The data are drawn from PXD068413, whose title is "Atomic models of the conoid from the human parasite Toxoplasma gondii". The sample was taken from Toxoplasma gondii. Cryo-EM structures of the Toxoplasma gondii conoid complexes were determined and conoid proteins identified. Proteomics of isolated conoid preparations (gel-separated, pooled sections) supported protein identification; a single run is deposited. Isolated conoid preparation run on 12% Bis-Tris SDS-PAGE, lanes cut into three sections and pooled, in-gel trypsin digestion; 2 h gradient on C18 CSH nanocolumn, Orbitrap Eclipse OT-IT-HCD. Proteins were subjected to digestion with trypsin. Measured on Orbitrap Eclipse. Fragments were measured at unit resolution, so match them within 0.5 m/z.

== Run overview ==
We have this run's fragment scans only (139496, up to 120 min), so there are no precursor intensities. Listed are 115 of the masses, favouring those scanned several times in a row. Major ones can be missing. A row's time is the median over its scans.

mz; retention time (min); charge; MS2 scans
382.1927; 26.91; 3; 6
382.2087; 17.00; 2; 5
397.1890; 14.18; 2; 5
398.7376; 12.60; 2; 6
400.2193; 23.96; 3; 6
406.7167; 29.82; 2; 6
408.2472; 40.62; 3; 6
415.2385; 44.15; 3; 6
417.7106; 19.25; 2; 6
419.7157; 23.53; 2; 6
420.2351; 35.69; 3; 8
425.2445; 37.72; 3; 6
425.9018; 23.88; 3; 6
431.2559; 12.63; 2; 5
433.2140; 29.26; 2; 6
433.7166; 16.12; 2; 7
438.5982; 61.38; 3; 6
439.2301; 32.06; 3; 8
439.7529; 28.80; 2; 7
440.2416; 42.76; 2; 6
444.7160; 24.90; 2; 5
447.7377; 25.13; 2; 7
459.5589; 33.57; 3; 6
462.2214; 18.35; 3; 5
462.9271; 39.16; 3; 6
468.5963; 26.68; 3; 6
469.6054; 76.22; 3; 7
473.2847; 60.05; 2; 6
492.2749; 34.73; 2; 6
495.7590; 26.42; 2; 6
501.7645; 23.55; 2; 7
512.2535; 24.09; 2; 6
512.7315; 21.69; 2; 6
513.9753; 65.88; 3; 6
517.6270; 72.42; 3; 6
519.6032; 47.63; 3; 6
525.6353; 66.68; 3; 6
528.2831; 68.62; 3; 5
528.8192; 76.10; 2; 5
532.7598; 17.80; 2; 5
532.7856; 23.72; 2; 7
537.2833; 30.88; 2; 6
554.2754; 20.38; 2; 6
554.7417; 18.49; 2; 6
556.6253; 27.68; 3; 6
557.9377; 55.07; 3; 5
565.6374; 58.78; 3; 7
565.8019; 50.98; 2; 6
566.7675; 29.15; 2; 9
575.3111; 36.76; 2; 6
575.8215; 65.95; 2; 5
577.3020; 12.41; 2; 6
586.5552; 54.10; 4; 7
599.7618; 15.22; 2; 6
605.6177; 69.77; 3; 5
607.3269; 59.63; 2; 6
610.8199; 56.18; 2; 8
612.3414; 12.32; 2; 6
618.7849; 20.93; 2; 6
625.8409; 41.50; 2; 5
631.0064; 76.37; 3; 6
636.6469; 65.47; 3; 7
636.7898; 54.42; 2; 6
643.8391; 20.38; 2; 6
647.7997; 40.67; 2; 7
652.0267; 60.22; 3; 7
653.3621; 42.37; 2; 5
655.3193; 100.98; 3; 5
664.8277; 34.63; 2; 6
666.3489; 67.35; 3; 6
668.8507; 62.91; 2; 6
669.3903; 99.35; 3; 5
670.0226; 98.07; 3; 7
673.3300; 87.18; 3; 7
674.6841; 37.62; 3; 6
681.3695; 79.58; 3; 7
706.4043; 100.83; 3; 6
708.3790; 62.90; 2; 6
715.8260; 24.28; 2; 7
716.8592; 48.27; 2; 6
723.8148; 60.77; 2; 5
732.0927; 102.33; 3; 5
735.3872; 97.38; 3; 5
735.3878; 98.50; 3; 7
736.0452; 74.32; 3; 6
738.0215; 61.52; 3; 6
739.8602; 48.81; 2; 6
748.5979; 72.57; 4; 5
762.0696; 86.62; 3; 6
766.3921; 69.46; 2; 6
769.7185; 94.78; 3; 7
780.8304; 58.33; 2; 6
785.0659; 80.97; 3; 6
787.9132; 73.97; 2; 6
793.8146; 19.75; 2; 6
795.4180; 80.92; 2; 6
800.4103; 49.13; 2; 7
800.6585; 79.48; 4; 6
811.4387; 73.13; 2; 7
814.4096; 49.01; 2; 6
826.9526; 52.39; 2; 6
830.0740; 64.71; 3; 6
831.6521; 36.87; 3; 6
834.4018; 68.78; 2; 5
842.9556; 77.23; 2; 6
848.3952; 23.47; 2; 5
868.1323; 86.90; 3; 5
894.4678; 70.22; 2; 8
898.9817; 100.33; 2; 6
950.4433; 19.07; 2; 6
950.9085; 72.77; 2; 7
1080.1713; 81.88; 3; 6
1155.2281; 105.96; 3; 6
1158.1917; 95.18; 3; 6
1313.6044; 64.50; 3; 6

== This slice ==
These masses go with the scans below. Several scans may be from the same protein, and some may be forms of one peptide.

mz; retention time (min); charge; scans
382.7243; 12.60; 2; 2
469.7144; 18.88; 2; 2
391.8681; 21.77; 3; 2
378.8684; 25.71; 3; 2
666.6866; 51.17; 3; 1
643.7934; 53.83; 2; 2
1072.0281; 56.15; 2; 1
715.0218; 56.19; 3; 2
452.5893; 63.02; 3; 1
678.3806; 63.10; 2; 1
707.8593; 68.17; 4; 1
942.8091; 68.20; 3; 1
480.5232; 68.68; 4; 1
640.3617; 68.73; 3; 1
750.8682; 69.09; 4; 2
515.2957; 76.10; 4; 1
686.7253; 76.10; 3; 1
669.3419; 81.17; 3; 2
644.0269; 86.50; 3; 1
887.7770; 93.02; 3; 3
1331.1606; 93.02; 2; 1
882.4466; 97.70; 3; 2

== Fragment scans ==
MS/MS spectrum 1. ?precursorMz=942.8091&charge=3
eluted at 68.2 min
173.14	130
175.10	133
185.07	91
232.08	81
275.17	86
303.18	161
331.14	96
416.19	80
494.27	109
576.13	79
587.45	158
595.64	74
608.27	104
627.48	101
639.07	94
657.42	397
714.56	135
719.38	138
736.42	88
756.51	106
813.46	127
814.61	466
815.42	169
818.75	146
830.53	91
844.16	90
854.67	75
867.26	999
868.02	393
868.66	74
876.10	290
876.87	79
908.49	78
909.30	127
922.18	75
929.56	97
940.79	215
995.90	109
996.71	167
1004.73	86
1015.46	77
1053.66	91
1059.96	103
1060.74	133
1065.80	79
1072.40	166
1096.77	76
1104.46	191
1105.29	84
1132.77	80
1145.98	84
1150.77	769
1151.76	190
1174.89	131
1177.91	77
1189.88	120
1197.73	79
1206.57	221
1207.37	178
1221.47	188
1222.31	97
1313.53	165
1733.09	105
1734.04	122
Putative peptide: SSGALGFAQQM(+15.99)PPTVELHEKDALLDR
Match confidence: 99%
Close rivals: nothing close
Fragment matches: {"y1+ or b2+": 175.10, "b3+": 232.08, "a4+": 275.17, "b4+": 303.18, "b5+": 416.19, "y5+": 587.45, "y16+++": 627.48, "y12++": 719.38, "y7-NH3+": 813.46, "y14++": 818.75, "y7+": 830.53, "y15++": 867.26, "b10-H2O+": 929.56, "y16++": 940.79, "y17++": 1004.73, "y9+": 1096.77, "y19++": 1104.46, "y20++": 1177.91, "y21++": 1206.57, "y15+": 1733.09, "y15+ 13C": 1734.04}

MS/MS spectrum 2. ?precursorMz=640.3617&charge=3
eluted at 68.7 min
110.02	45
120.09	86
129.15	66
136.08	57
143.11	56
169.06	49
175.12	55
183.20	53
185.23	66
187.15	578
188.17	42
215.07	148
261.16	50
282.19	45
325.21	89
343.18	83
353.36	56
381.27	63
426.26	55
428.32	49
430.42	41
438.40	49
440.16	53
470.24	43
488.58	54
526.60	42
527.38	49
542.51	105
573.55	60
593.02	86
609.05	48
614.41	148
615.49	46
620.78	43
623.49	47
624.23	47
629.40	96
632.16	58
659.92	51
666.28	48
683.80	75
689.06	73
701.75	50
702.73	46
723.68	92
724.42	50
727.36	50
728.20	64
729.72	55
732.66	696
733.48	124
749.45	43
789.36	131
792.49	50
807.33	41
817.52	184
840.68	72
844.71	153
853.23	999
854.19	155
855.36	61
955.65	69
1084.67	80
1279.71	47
Putative peptide: TIAGLPSPVKDLLSSHQR
Match confidence: 99%
Close rivals: nothing close
Fragment matches: {"Imm-H": 110.02, "y1+": 175.12, "a2+": 187.15, "b2+": 215.07, "b4-H2O+": 325.21, "b4+": 343.18, "b5-H2O+": 438.40, "y4+": 527.38, "y9++": 542.51, "y5+": 614.41, "y5+ 13C": 615.49, "y13-H2O++": 723.68, "y6+": 727.36, "y13++": 732.66, "y14++": 789.36, "y15++": 817.52, "y7+": 840.68, "y16++": 853.23, "y8+": 955.65, "y11+": 1279.71}

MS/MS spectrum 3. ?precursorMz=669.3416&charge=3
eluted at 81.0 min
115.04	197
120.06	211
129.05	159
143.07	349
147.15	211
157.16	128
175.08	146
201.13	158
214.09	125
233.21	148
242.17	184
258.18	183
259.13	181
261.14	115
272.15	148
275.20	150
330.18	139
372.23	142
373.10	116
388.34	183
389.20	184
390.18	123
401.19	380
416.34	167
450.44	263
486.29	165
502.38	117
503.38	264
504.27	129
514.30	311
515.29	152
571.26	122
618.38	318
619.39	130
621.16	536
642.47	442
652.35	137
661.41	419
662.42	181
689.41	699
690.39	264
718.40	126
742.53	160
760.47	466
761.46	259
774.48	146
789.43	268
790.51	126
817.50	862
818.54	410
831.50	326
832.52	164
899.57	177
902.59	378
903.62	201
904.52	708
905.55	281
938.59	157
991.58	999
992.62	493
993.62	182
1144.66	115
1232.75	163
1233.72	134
Putative peptide: AAEEIFIGAISSGAADDIQK
Match confidence: 99%
Close rivals: nothing close
Fragment matches: {"Imm-F": 120.06, "b2+": 143.07, "y1+": 147.15, "y2-NH3+": 258.18, "b3+": 272.15, "y2+": 275.20, "y3+": 388.34, "b4+": 401.19, "y4-NH3+ or a5+": 486.29, "y4+": 503.38, "b5+": 514.30, "y5+": 618.38, "y5+ 13C": 619.39, "b6+": 661.41, "b6+ 13C": 662.42, "y6+": 689.41, "y6+ 13C": 690.39, "y7+": 760.47, "y7+ 13C": 761.46, "b7+": 774.48, "y8+": 817.50, "y8+ 13C": 818.54, "b8+": 831.50, "b8+ 13C": 832.52, "b9+": 902.59, "b9+ 13C": 903.62, "y9+": 904.52, "y9+ 13C": 905.55, "y10+": 991.58, "y10+ 13C": 992.62, "y13+": 1232.75, "y13+ 13C": 1233.72}

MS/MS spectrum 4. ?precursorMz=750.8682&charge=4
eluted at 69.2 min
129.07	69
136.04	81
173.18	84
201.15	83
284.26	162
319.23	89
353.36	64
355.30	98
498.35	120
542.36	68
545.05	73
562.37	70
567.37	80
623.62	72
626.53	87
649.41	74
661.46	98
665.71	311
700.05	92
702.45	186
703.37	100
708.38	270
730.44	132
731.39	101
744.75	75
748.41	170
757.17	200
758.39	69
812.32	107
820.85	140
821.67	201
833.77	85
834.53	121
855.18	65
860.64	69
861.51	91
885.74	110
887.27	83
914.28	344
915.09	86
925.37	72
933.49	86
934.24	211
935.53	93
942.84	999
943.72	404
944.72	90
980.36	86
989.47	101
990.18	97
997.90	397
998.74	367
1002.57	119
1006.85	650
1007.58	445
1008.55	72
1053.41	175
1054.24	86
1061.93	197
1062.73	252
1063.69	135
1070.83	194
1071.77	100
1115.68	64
Putative peptide: LGLVDYSLQQGGEQNFYRPYSEHTAK
Match confidence: 99%
Close rivals: nothing close
Fragment matches: {"y1-H2O+": 129.07, "Imm-Y": 136.04, "y2-NH3+": 201.15, "b3+": 284.26, "y3+": 319.23, "a4+": 355.30, "b5+": 498.35, "y9++": 545.05, "y5-H2O+": 567.37, "y10++": 626.53, "b6+": 661.46, "y11++": 700.05, "b7-H2O+": 730.44, "b14++": 744.75, "b7+": 748.41, "y12++": 757.17, "y13++": 820.85, "b8+": 861.51, "y14++": 885.74, "y15++": 914.28, "y16++": 942.84, "b9+": 989.47, "y17++": 1006.85, "y18++": 1070.83}

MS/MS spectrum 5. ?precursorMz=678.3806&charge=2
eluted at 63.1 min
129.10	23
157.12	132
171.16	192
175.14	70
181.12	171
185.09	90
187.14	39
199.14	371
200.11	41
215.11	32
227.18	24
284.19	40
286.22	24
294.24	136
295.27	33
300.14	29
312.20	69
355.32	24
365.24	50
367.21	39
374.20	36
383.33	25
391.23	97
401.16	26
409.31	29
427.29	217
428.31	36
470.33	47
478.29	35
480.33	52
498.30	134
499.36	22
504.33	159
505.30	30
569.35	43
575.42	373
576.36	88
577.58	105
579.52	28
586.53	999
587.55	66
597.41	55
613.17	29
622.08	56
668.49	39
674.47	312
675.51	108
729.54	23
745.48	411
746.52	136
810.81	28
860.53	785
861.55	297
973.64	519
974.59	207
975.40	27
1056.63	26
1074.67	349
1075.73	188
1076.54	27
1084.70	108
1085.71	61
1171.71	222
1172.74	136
Putative peptide: LAPTIDAVALSER
Match confidence: 99%
Close rivals: nothing close
Fragment matches: {"a2+ or y1-H2O+": 157.12, "y1+": 175.14, "b2+": 185.09, "y2-H2O+": 286.22, "a4+": 355.32, "b4-H2O+": 365.24, "y3-NH3+": 374.20, "b4+": 383.33, "y3+": 391.23, "y4+": 504.33, "y4+ 13C": 505.30, "y5+": 575.42, "y5+ 13C": 576.36, "y11-H2O++": 577.58, "y11++": 586.53, "y12++": 622.08, "y6+": 674.47, "y6+ 13C": 675.51, "y7+": 745.48, "y7+ 13C": 746.52, "y8+": 860.53, "y8+ 13C": 861.55, "y9+": 973.64, "y9+ 13C": 974.59, "y10-H2O+": 1056.63, "y10+": 1074.67, "y10+ 13C": 1075.73, "y11+": 1171.71, "y11+ 13C": 1172.74}

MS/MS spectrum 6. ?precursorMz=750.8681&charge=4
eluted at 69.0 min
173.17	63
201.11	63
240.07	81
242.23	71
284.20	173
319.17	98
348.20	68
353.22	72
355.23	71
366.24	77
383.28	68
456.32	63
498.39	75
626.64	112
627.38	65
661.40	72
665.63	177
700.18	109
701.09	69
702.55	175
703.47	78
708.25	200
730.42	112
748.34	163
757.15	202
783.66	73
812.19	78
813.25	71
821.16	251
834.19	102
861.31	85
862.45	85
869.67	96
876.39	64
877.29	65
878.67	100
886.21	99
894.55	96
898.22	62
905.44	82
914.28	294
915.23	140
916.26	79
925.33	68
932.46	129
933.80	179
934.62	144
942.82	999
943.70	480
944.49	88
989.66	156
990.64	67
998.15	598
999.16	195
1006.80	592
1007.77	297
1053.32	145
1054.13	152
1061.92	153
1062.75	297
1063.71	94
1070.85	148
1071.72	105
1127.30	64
Same precursor as scan 4 and at about the same time. Recurring here: that scan's y10++, y11++, y12++, y13++, y15++, y16++, y17++ and y18++.
Putative peptide: LGLVDYSLQQGGEQNFYRPYSEHTAK
Match confidence: 99%
Close rivals: nothing close
Fragment matches: {"y2-NH3+": 201.11, "b3+": 284.20, "y3+": 319.17, "a4+": 355.23, "b4+": 383.28, "y4+": 456.32, "b5+": 498.39, "y10++": 626.64, "b6+": 661.40, "y11++": 700.18, "b7-H2O+": 730.42, "b7+": 748.34, "y12++": 757.15, "y13++": 821.16, "b8+": 861.31, "y14-H2O++": 876.39, "y15++": 914.28, "y8+": 932.46, "y16++": 942.82, "b9+": 989.66, "b9+ 13C": 990.64, "y17++": 1006.80, "y18++": 1070.85, "y19++": 1127.30}

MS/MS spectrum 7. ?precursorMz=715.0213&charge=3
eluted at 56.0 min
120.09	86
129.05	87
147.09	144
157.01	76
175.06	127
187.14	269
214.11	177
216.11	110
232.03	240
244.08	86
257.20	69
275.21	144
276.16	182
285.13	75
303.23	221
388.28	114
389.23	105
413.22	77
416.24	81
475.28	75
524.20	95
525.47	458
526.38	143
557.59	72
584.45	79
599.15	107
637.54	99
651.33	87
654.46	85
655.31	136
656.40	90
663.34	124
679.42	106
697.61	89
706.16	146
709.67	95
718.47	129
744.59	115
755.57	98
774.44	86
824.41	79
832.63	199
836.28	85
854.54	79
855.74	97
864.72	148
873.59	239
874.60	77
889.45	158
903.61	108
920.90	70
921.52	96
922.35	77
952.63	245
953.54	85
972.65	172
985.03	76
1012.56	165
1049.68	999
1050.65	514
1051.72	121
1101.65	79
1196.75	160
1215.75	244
Against scan 1, this peptide measures about 683.36 Da lighter. Shared peaks include that scan's b3+, b4+ and b5+. Shifted by that mass, divided by the ion's charge: that scan's y9+ to 413.22 (y3+ here), y15+ to 1049.68 (y9+ here), y15++ to 525.47 (y9++ here), y16++ to 599.15 (y10++ here), y20++ to 836.28 (y14++ here).
Putative peptide: SSGALGFAQQM(+15.99)PPTVELHEK
Match confidence: 99%
Close rivals: nothing close
Fragment matches: {"Imm-F": 120.09, "y1-H2O+": 129.05, "y1+ or a2+": 147.09, "b2-H2O+": 157.01, "b2+": 175.06, "b3-H2O+": 214.11, "b3+": 232.03, "a4+": 275.21, "y2+": 276.16, "b4-H2O+": 285.13, "b4+": 303.23, "a5+": 388.28, "y3+": 413.22, "b5+": 416.24, "y9++": 525.47, "y10++": 599.15, "y5+": 655.31, "y14++": 836.28, "y15++": 864.72, "y16++": 920.90, "y8+": 952.63, "y8+ 13C": 953.54, "y18++": 985.03, "y9+": 1049.68, "y9+ 13C": 1050.65, "y10+": 1196.75}

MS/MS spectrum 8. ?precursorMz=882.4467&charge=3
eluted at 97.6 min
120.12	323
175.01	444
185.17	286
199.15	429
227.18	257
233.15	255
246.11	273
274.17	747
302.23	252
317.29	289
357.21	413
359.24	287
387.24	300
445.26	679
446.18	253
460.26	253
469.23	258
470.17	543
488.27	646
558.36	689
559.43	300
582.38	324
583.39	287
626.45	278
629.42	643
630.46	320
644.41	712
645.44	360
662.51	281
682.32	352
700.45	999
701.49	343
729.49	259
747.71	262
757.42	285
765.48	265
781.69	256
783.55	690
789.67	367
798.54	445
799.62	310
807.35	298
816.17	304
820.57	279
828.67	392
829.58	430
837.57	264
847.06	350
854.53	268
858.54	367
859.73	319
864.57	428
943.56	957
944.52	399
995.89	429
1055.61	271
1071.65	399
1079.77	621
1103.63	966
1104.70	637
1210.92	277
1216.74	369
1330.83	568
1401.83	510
Putative peptide: MAALTPGFVGADIANLC(+57.02)NEAAIQAAR
Match confidence: 99%
Close rivals: nothing close
Fragment matches: {"Imm-F": 120.12, "y1+ or a2+": 175.01, "y2+": 246.11, "b3+": 274.17, "y3+": 317.29, "a4+": 359.24, "b4+": 387.24, "y4+": 445.26, "y4+ 13C": 446.18, "a5+": 460.26, "b5+": 488.27, "y5+": 558.36, "y5+ 13C": 559.43, "y6+": 629.42, "y6+ 13C": 630.46, "y7+": 700.45, "y8+": 829.58, "y9+": 943.56, "y9+ 13C": 944.52, "y21++": 1079.77, "y10+": 1103.63, "y10+ 13C": 1104.70, "y11+": 1216.74, "y12+": 1330.83, "y13+": 1401.83}

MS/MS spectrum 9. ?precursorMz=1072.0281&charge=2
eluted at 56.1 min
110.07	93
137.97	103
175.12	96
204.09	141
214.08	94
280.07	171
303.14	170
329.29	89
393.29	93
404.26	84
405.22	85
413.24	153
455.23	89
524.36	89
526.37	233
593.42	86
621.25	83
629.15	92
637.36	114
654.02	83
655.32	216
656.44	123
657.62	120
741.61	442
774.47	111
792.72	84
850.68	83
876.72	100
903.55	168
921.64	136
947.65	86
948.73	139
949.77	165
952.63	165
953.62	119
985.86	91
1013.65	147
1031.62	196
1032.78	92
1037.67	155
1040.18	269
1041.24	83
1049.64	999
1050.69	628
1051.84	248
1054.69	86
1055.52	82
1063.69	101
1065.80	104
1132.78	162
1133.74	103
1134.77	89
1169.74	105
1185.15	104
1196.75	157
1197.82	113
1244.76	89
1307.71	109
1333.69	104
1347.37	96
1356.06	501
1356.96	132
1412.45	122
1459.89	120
Same neutral mass as scan 7, at another charge and at about the same time. Recurring here: scan 7's b2+, b4+, y3+, y5+, y8+, y9+ and y10+.
Putative peptide: SSGALGFAQQM(+15.99)PPTVELHEK
Match confidence: 90%
Close rivals: nothing close
Fragment matches: {"Imm-H": 110.07, "b2+": 175.12, "a3+": 204.09, "b3-H2O+": 214.08, "b4+": 303.14, "y3+": 413.24, "b6-H2O+": 455.23, "y4+": 526.37, "y5-H2O+": 637.36, "y5+": 655.32, "b10+ or y17-H2O++": 947.65, "y8+": 952.63, "y8+ 13C": 953.62, "y9-H2O+": 1031.62, "y9-H2O+ 13C": 1032.78, "y9+": 1049.64, "y9+ 13C": 1050.69, "y10+": 1196.75, "y10+ 13C": 1197.82, "y11-NH3+": 1307.71}

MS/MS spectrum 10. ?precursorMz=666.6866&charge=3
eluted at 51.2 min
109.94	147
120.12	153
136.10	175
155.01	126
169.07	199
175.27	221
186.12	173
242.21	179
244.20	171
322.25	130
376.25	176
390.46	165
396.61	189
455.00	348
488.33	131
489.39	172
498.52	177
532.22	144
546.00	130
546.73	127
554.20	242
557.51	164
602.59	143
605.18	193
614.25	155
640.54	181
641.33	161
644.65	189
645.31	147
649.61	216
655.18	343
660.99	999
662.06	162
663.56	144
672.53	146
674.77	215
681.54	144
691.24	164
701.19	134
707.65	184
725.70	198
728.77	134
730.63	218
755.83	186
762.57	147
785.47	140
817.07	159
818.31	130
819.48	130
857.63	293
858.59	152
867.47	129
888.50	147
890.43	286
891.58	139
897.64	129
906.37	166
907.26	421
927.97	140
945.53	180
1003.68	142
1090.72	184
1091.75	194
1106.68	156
Putative peptide: EREKEVHSLC(+57.02)ELLISR
Match confidence: 70%
Close rivals: nothing close
Fragment matches: {"y1+": 175.27, "y2-H2O+": 244.20, "b7++": 455.00, "y4+": 488.33, "b8++": 498.52, "y9++ or b9-H2O++": 546.00, "y11-H2O++": 655.18, "precursor-H2O+++": 660.99, "b5+": 672.53, "y12++": 728.77, "y6+": 730.63, "b12++": 755.83, "y7+ or b7-H2O+": 890.43, "y8+": 1003.68, "y9+": 1090.72}

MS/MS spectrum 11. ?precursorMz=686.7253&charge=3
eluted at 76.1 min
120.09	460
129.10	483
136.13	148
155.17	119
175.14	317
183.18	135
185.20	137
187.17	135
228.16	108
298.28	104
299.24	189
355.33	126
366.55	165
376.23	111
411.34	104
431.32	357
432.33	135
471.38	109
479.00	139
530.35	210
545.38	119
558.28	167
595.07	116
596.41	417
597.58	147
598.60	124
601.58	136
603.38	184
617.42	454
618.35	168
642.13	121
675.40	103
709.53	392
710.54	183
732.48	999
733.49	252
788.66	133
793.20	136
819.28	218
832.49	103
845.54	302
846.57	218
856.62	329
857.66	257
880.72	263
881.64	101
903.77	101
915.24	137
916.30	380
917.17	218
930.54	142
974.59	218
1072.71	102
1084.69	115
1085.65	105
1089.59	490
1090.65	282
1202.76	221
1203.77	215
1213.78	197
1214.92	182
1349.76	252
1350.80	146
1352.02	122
Putative peptide: KVAPSIIFIDEIDSVGAKR
Match confidence: 99%
Close rivals: nothing close
Fragment matches: {"Imm-F": 120.09, "y1+": 175.14, "b2+": 228.16, "b3+": 299.24, "b7++": 355.33, "y4+": 431.32, "y4+ 13C": 432.33, "y9-H2O++": 479.00, "y5+": 530.35, "y10++": 545.38, "b6+": 596.41, "b6+ 13C": 597.58, "y6+": 617.42, "y6+ 13C": 618.35, "y12++": 675.40, "b7+": 709.53, "b7+ 13C": 710.54, "y7+": 732.48, "y7+ 13C": 733.49, "y14++": 788.66, "y8+": 845.54, "b8+": 856.62, "y16++": 880.72, "y17++": 916.30, "y9+": 974.59, "b10+": 1084.69, "y10+": 1089.59, "y10+ 13C": 1090.65, "y11+": 1202.76, "b11+": 1213.78, "b11+ 13C": 1214.92, "y12+": 1349.76, "y12+ 13C": 1350.80}

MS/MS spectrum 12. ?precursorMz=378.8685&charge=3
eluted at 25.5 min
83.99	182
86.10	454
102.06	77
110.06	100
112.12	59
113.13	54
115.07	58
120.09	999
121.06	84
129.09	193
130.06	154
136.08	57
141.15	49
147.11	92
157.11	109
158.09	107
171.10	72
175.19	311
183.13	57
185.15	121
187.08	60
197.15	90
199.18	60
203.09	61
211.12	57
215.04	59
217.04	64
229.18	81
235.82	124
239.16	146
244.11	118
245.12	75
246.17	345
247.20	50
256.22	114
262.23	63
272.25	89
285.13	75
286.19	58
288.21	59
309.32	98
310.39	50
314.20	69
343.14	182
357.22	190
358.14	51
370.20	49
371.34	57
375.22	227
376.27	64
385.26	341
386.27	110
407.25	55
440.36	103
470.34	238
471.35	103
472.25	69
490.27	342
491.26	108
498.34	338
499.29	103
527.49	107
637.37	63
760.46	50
Putative peptide: VRELFDEAR
Match confidence: 99%
Close rivals: nothing close
Fragment matches: {"Imm-L/I": 86.10, "Imm-F": 120.09, "b2++": 129.09, "y1-H2O+": 157.11, "y1+": 175.19, "y2-NH3+": 229.18, "b2-NH3+": 239.16, "y2+": 246.17, "b2+": 256.22, "a3+ or y3-H2O+": 357.22, "y3+": 375.22, "y3+ 13C": 376.27, "b3+": 385.26, "b3+ 13C": 386.27, "y7++": 440.36, "y4+": 490.27, "y4+ 13C": 491.26, "b4+": 498.34, "b4+ 13C": 499.29, "y5+": 637.37, "b6+": 760.46}

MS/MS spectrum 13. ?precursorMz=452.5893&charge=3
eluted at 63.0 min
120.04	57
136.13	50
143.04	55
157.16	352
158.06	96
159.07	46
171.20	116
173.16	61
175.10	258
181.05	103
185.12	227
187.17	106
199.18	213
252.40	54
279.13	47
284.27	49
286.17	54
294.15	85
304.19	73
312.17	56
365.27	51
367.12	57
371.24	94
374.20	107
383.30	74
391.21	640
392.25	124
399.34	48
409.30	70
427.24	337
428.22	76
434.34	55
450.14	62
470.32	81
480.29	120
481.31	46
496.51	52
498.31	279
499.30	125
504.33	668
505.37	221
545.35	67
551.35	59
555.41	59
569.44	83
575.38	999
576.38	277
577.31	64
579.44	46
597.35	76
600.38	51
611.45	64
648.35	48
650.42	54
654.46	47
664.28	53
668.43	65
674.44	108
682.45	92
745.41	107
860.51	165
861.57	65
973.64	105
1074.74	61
The same neutral mass as scan 5, at another charge and at about the same time. Shared peaks include scan 5's y3+, y4+, y5+, y6+, y7+, y8+, y9+ and y10+.
Putative peptide: LAPTIDAVALSER
Match confidence: 99%
Close rivals: nothing close
Fragment matches: {"a2+ or y1-H2O+": 157.16, "y1+": 175.10, "b2+": 185.12, "y2-H2O+": 286.17, "y2+": 304.19, "b4-H2O+": 365.27, "y3-NH3+": 374.20, "b4+": 383.30, "y3+": 391.21, "y3+ 13C": 392.25, "b9++": 427.24, "b5+": 496.51, "y4+": 504.33, "y4+ 13C": 505.37, "y5+": 575.38, "y5+ 13C": 576.38, "b6+": 611.45, "y6+": 674.44, "b7+": 682.45, "y7+": 745.41, "y8+": 860.51, "y8+ 13C": 861.57, "y9+": 973.64, "y10+": 1074.74}

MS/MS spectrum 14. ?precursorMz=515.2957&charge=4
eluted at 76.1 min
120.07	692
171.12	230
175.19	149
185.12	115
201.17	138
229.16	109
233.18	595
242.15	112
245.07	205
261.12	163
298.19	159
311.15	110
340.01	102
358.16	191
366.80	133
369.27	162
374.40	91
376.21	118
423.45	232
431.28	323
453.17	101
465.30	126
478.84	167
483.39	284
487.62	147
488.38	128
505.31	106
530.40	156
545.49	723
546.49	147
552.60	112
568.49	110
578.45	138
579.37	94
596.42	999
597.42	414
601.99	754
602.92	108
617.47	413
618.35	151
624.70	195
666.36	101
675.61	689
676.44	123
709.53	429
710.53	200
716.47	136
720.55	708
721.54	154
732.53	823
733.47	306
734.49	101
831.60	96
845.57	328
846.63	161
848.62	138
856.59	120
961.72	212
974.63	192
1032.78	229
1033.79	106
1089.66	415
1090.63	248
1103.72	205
The same neutral mass as scan 11, at another charge and at about the same time. Shared peaks include that scan's y5+, y6+, y7+, y8+, y9+, y10+, y10++ and y12++.
Putative peptide: KVAPSIIFIDEIDSVGAKR
Match confidence: 99%
Close rivals: nothing close
Fragment matches: {"Imm-F": 120.07, "y1+": 175.19, "b5++": 242.15, "y7++": 366.80, "y3+": 374.40, "y8++": 423.45, "y4+": 431.28, "b5-H2O+": 465.30, "b5+": 483.39, "y5+": 530.40, "y10++": 545.49, "a6+": 568.49, "b6-H2O+": 578.45, "b6+": 596.42, "b6+ 13C": 597.42, "y11++": 601.99, "y6+": 617.47, "y6+ 13C": 618.35, "y12++": 675.61, "b7+": 709.53, "b7+ 13C": 710.53, "y7+": 732.53, "y7+ 13C": 733.47, "y8+": 845.57, "y8+ 13C": 846.63, "b8+": 856.59, "y9+": 974.63, "y10+": 1089.66, "y10+ 13C": 1090.63}

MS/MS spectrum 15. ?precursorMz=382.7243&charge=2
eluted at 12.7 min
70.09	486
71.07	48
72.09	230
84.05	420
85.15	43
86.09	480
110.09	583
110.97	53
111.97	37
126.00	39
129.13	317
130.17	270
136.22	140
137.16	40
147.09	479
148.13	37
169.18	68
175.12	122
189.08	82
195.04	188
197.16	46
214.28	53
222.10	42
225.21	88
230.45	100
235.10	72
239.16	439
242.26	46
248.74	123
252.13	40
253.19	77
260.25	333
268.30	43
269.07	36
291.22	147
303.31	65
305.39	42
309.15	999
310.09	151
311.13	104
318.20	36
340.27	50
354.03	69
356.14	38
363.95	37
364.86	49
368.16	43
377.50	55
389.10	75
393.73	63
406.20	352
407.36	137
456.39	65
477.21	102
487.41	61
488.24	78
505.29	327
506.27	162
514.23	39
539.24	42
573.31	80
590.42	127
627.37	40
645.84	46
Putative peptide: HGNPVLK
Match confidence: 98%
Close rivals: nothing close
Fragment matches: {"Imm-P": 70.09, "Imm-V": 72.09, "Imm-L/I": 86.09, "y1-H2O+": 129.13, "y1+": 147.09, "b2+": 195.04, "y2-H2O+": 242.26, "y2+": 260.25, "b3-H2O+": 291.22, "b3+": 309.15, "b4-NH3+": 389.10, "b4+": 406.20, "b4+ 13C": 407.36, "y4+": 456.39, "b5-NH3+": 488.24, "b5+": 505.29, "y6+": 627.37}

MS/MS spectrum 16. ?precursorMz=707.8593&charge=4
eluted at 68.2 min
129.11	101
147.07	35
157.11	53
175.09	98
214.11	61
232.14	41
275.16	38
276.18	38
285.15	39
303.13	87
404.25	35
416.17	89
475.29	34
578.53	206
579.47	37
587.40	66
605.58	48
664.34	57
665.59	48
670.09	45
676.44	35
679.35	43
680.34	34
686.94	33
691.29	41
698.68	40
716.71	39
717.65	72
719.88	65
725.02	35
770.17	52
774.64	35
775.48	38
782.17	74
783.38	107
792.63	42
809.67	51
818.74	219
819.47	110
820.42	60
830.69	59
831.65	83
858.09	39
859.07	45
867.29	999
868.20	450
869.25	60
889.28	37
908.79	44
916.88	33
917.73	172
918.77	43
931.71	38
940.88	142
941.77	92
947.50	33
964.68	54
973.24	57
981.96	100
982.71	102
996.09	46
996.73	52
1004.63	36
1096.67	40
Putative peptide: SSGALGFAQQM(+15.99)PPTVELHEKDALLDR selected as M+2
Match confidence: 99%
Close rivals: nothing close
Fragment matches: {"a2+": 147.07, "y1+ or b2+": 175.09, "b3-H2O+": 214.11, "b3+": 232.14, "a4+": 275.16, "b4-H2O+": 285.15, "b4+": 303.13, "b5+": 416.17, "y15+++": 578.53, "y5+": 587.40, "b8+": 691.29, "y13++": 770.17, "y14++": 818.74, "b9+": 819.47, "b9+ 13C": 820.42, "y15++": 867.29, "y16++": 940.88, "b10+": 947.50, "y17++": 1004.63, "y9+": 1096.67}

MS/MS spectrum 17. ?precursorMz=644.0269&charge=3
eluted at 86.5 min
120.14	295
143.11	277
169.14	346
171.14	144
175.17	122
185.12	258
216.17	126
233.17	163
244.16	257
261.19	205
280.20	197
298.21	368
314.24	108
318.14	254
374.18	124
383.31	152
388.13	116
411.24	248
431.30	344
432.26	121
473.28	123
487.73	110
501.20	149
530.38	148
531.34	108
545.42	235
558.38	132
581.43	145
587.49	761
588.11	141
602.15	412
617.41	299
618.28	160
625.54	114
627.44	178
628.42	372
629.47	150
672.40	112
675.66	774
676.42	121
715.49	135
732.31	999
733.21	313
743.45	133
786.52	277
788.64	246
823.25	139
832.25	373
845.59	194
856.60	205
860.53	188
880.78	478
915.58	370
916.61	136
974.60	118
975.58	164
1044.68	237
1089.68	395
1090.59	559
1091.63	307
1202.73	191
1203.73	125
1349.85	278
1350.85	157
Against scan 14, the neutral mass is about 128.09 Da lighter. Shared peaks include that scan's y5+, y6+, y8+, y9+, y10+, y10++, y11++ and y12++. Shifted by that mass: that scan's b7+ to 581.43 (b6+ here).
Putative peptide: VAPSIIFIDEIDSVGAKR
Match confidence: 99%
Close rivals: nothing close
Fragment matches: {"Imm-F": 120.14, "a2+": 143.11, "b2+": 171.14, "y1+": 175.17, "y4++": 216.17, "y3+": 374.18, "y4+": 431.30, "y4+ 13C": 432.26, "y9++": 487.73, "y5+": 530.38, "y10++": 545.42, "b6+": 581.43, "y16+++": 587.49, "y11++": 602.15, "y6+": 617.41, "y6+ 13C": 618.28, "y12++": 675.66, "y7-NH3+": 715.49, "y7+ or y13++": 732.31, "y14++": 788.64, "y15++": 832.25, "y8+": 845.59, "y16++": 880.78, "y9+": 974.60, "y10+": 1089.68, "y11+": 1202.73, "y11+ 13C": 1203.73, "y12+": 1349.85, "y12+ 13C": 1350.85}

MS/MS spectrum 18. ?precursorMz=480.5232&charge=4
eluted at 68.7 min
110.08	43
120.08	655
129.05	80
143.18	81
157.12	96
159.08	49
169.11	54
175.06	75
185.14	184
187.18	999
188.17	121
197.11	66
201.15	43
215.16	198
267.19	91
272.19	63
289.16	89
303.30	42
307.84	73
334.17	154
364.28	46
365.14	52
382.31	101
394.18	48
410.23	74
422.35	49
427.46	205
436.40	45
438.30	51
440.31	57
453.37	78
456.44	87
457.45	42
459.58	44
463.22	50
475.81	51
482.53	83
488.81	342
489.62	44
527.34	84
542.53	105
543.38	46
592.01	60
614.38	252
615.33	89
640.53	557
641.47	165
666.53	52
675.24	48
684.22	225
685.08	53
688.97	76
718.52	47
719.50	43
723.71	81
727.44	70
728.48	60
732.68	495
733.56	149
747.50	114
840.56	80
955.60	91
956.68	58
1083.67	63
The same neutral mass as scan 2, in a different charge state and at about the same time. Recurring here: that scan's y1+, y4+, y5+, y6+, y7+, y8+, y9++ and y13++.
Putative peptide: TIAGLPSPVKDLLSSHQR
Match confidence: 99%
Close rivals: nothing close
Fragment matches: {"Imm-H": 110.08, "y1-H2O+": 157.12, "y1+": 175.06, "a2+": 187.18, "b2+": 215.16, "y2+": 303.30, "y5++": 307.84, "y6++": 364.28, "y3-H2O+": 422.35, "y11+++": 427.46, "b5-H2O+": 438.30, "y3+": 440.31, "b5+": 456.44, "y13+++": 488.81, "y4+": 527.34, "y9++": 542.53, "y10++": 592.01, "y5+": 614.38, "y5+ 13C": 615.33, "y11++ or b7+": 640.53, "y12++": 684.22, "y13-H2O++": 723.71, "y6+": 727.44, "y13++": 732.68, "y7+": 840.56, "y8+": 955.60, "y8+ 13C": 956.68, "y9+": 1083.67}

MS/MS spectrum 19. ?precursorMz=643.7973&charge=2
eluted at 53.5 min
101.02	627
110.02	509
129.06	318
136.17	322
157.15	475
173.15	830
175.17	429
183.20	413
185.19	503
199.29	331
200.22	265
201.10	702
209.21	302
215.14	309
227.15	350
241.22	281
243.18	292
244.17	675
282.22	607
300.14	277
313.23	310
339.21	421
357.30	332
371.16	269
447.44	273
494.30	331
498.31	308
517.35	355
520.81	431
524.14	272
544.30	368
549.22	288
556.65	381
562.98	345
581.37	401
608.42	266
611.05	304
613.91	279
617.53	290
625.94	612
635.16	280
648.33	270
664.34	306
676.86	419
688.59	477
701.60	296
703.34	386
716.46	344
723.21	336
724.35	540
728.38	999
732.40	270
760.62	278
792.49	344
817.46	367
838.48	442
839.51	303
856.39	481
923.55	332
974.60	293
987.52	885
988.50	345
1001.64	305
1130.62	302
Putative peptide: LSVMQFGM(+15.99)SDR
Match confidence: 99%
Close rivals: nothing close
Fragment matches: {"y1-H2O+": 157.15, "a2+": 173.15, "y1+": 175.17, "b2-H2O+": 183.20, "b2+": 201.10, "b3-H2O+": 282.22, "b3+": 300.14, "y8++": 494.30, "y4+": 524.14, "y5+": 581.37, "precursor-H2O++": 635.16, "y6+": 728.38, "y7+": 856.39, "y8+": 987.52, "y8+ 13C": 988.50}

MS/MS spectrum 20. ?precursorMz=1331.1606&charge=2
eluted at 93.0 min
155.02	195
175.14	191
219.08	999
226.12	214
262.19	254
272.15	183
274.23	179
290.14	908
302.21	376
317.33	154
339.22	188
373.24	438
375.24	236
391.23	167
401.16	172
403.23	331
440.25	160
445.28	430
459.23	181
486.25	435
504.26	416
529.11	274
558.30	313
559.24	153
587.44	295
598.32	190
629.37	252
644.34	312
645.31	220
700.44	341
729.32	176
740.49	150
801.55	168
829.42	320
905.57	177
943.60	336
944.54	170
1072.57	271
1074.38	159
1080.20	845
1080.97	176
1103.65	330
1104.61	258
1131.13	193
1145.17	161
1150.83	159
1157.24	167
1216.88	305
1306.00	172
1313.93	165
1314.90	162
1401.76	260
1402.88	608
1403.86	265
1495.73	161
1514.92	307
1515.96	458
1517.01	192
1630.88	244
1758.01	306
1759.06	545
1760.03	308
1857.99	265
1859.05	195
Relative to scan 8, this peptide measures about 15.99 Da heavier. Shared peaks include that scan's y5+, y6+, y7+, y8+, y9+, y10+, y11+ and y13+. Shifted by that mass: scan 8's b3+ to 290.14, b4+ to 403.23, b5+ to 504.26.
Putative peptide: M(+15.99)AALTPGFVGADIANLC(+57.02)NEAAIQAAR
Match confidence: 99%
Close rivals: nothing close
Fragment matches: {"y1+": 175.14, "b2+": 219.08, "a3+": 262.19, "b3-H2O+": 272.15, "b3+": 290.14, "y3+": 317.33, "a4+": 375.24, "b4+": 403.23, "y4+": 445.28, "b5-H2O+": 486.25, "b5+": 504.26, "y5+": 558.30, "y5+ 13C": 559.24, "y6+": 629.37, "y7+": 700.44, "y8+": 829.42, "y9+": 943.60, "y9+ 13C": 944.54, "y10+": 1103.65, "y10+ 13C": 1104.61, "y11+": 1216.88, "y13+": 1401.76, "y14+": 1514.92, "y17+": 1758.01}

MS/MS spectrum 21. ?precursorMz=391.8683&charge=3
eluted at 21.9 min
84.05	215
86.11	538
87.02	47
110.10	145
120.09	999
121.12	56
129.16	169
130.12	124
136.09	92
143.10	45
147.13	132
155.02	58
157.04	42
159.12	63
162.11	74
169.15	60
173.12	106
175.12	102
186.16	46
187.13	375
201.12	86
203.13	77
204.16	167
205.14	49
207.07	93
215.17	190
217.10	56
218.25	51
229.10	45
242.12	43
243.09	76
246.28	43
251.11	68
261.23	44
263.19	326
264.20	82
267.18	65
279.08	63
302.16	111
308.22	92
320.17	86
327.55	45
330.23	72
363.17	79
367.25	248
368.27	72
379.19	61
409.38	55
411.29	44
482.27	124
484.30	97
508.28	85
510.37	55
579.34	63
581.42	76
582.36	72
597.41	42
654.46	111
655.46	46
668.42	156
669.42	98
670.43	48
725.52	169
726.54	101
Putative peptide: FSDVAGLHEAK
Match confidence: 98%
Close rivals: nothing close
Fragment matches: {"Imm-L/I": 86.11, "Imm-H": 110.10, "Imm-F": 120.09, "y1-H2O+": 129.16, "y1+": 147.13, "y2-NH3+": 201.12, "a2+": 207.07, "y3-NH3+": 330.23, "y4+": 484.30, "y5+": 597.41, "y6+": 654.46, "y6+ 13C": 655.46, "y7+": 725.52, "y7+ 13C": 726.54}

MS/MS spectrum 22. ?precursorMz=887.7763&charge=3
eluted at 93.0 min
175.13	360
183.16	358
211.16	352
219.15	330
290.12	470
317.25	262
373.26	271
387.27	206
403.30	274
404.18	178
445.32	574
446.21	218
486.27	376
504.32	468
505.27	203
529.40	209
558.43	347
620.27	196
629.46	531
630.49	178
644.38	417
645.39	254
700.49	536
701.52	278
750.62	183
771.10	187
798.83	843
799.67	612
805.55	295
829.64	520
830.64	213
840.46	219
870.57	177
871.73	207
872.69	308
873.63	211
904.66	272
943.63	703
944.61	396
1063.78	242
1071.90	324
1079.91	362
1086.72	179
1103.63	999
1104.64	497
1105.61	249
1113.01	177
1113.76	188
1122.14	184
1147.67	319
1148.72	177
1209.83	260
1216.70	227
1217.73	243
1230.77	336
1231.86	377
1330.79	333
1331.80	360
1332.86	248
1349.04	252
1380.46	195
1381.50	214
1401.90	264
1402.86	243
The same neutral mass as scan 20, at another charge and at about the same time. Shared peaks include that scan's y5+, y6+, y7+, y8+, y9+, y10+, y11+ and y13+.
Putative peptide: M(+15.99)AALTPGFVGADIANLC(+57.02)NEAAIQAAR
Match confidence: 99%
Close rivals: nothing close
Fragment matches: {"y1+": 175.13, "b2+": 219.15, "b3+": 290.12, "y3+": 317.25, "b4+": 403.30, "y4+": 445.32, "y4+ 13C": 446.21, "b5-H2O+": 486.27, "b5+": 504.32, "b5+ 13C": 505.27, "y5+": 558.43, "y6+": 629.46, "y6+ 13C": 630.49, "y7+": 700.49, "b16-H2O++": 771.10, "b8+": 805.55, "y8+": 829.64, "y8+ 13C": 830.64, "y17-H2O++": 870.57, "b9+": 904.66, "y9+": 943.63, "y9+ 13C": 944.61, "y21++": 1079.91, "y10+": 1103.63, "y10+ 13C": 1104.64, "b12+": 1147.67, "b12+ 13C": 1148.72, "y11+": 1216.70, "y12+": 1330.79, "b14+": 1331.80, "b14+ 13C": 1332.86, "y13+": 1401.90, "y13+ 13C": 1402.86}

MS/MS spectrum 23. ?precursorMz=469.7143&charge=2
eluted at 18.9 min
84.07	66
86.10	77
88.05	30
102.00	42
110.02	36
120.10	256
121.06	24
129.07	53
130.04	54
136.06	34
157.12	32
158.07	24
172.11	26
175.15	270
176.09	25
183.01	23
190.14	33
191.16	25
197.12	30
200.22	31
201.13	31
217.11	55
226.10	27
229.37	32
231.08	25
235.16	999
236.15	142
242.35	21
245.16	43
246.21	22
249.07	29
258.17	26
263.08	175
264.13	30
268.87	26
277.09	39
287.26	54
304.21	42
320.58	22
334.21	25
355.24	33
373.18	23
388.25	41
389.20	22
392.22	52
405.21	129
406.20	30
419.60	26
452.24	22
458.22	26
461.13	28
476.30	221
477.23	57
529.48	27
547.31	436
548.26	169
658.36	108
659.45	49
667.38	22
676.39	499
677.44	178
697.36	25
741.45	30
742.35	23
Putative peptide: DFEAATER
Match confidence: 99%
Close rivals: nothing close
Fragment matches: {"a1+": 88.05, "Imm-F": 120.10, "y1-H2O+": 157.12, "y1+": 175.15, "a2+": 235.16, "b2-H2O+": 245.16, "b2+": 263.08, "y2+": 304.21, "y3-NH3+": 388.25, "b3+": 392.22, "y3+": 405.21, "y3+ 13C": 406.20, "y4+": 476.30, "y4+ 13C": 477.23, "y5+": 547.31, "y5+ 13C": 548.26, "y6-H2O+": 658.36, "y6-H2O+ 13C": 659.45, "y6+": 676.39, "y6+ 13C": 677.44}

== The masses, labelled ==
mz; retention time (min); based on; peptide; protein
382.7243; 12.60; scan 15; HGNPVLK; ATP-dependent metallopeptidase HflB subfamily protein (S8F993)
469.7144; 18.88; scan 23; DFEAATER; ATP-dependent metallopeptidase HflB subfamily protein (S8F993)
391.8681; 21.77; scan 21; FSDVAGLHEAK; ATP-dependent metallopeptidase HflB subfamily protein (S8F993)
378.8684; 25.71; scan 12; VRELFDEAR; ATP-dependent metallopeptidase HflB subfamily protein (S8F993)
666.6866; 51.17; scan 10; EREKEVHSLC(+57.02)ELLISR (uncertain); ATP-dependent metallopeptidase HflB subfamily protein (S8F993), if the peptide is right
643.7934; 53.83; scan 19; LSVMQFGM(+15.99)SDR; ATP-dependent metallopeptidase HflB subfamily protein (S8F993)
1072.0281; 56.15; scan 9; SSGALGFAQQM(+15.99)PPTVELHEK; ATP-dependent metallopeptidase HflB subfamily protein (S8F993)
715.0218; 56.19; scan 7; SSGALGFAQQM(+15.99)PPTVELHEK; ATP-dependent metallopeptidase HflB subfamily protein (S8F993)
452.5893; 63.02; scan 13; LAPTIDAVALSER; ATP-dependent metallopeptidase HflB subfamily protein (S8F993)
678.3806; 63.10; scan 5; LAPTIDAVALSER; ATP-dependent metallopeptidase HflB subfamily protein (S8F993)
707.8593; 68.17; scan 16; SSGALGFAQQM(+15.99)PPTVELHEKDALLDR selected as M+2; ATP-dependent metallopeptidase HflB subfamily protein (S8F993)
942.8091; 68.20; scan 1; SSGALGFAQQM(+15.99)PPTVELHEKDALLDR; ATP-dependent metallopeptidase HflB subfamily protein (S8F993)
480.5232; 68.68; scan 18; TIAGLPSPVKDLLSSHQR; ATP-dependent metallopeptidase HflB subfamily protein (S8F993)
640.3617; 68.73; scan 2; TIAGLPSPVKDLLSSHQR; ATP-dependent metallopeptidase HflB subfamily protein (S8F993)
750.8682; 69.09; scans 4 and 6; LGLVDYSLQQGGEQNFYRPYSEHTAK; ATP-dependent metallopeptidase HflB subfamily protein (S8F993)
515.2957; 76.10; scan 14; KVAPSIIFIDEIDSVGAKR; ATP-dependent metallopeptidase HflB subfamily protein (S8F993)
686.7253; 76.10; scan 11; KVAPSIIFIDEIDSVGAKR; ATP-dependent metallopeptidase HflB subfamily protein (S8F993)
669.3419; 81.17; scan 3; AAEEIFIGAISSGAADDIQK; ATP-dependent metallopeptidase HflB subfamily protein (S8F993)
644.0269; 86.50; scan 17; VAPSIIFIDEIDSVGAKR; ATP-dependent metallopeptidase HflB subfamily protein (S8F993)
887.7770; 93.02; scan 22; M(+15.99)AALTPGFVGADIANLC(+57.02)NEAAIQAAR; ATP-dependent metallopeptidase HflB subfamily protein (S8F993)
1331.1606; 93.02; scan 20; M(+15.99)AALTPGFVGADIANLC(+57.02)NEAAIQAAR; ATP-dependent metallopeptidase HflB subfamily protein (S8F993)
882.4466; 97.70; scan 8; MAALTPGFVGADIANLC(+57.02)NEAAIQAAR; ATP-dependent metallopeptidase HflB subfamily protein (S8F993)

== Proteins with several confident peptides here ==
- Scans 1, 2, 3, 4, 5, 6, 7, 8, 9, 11, 12, 13, 14, 15, 16, 17, 18, 19, 20, 21, 22 and 23: 14 peptides of ATP-dependent metallopeptidase HflB subfamily protein (TGME49_202630, S8F993). These scans cover residues 641-651, 723-750, 828-866, 877-902, 921-927, 934-959, 968-987 and 994-1030 of its 1188 residues. Scan 10 may belong here too.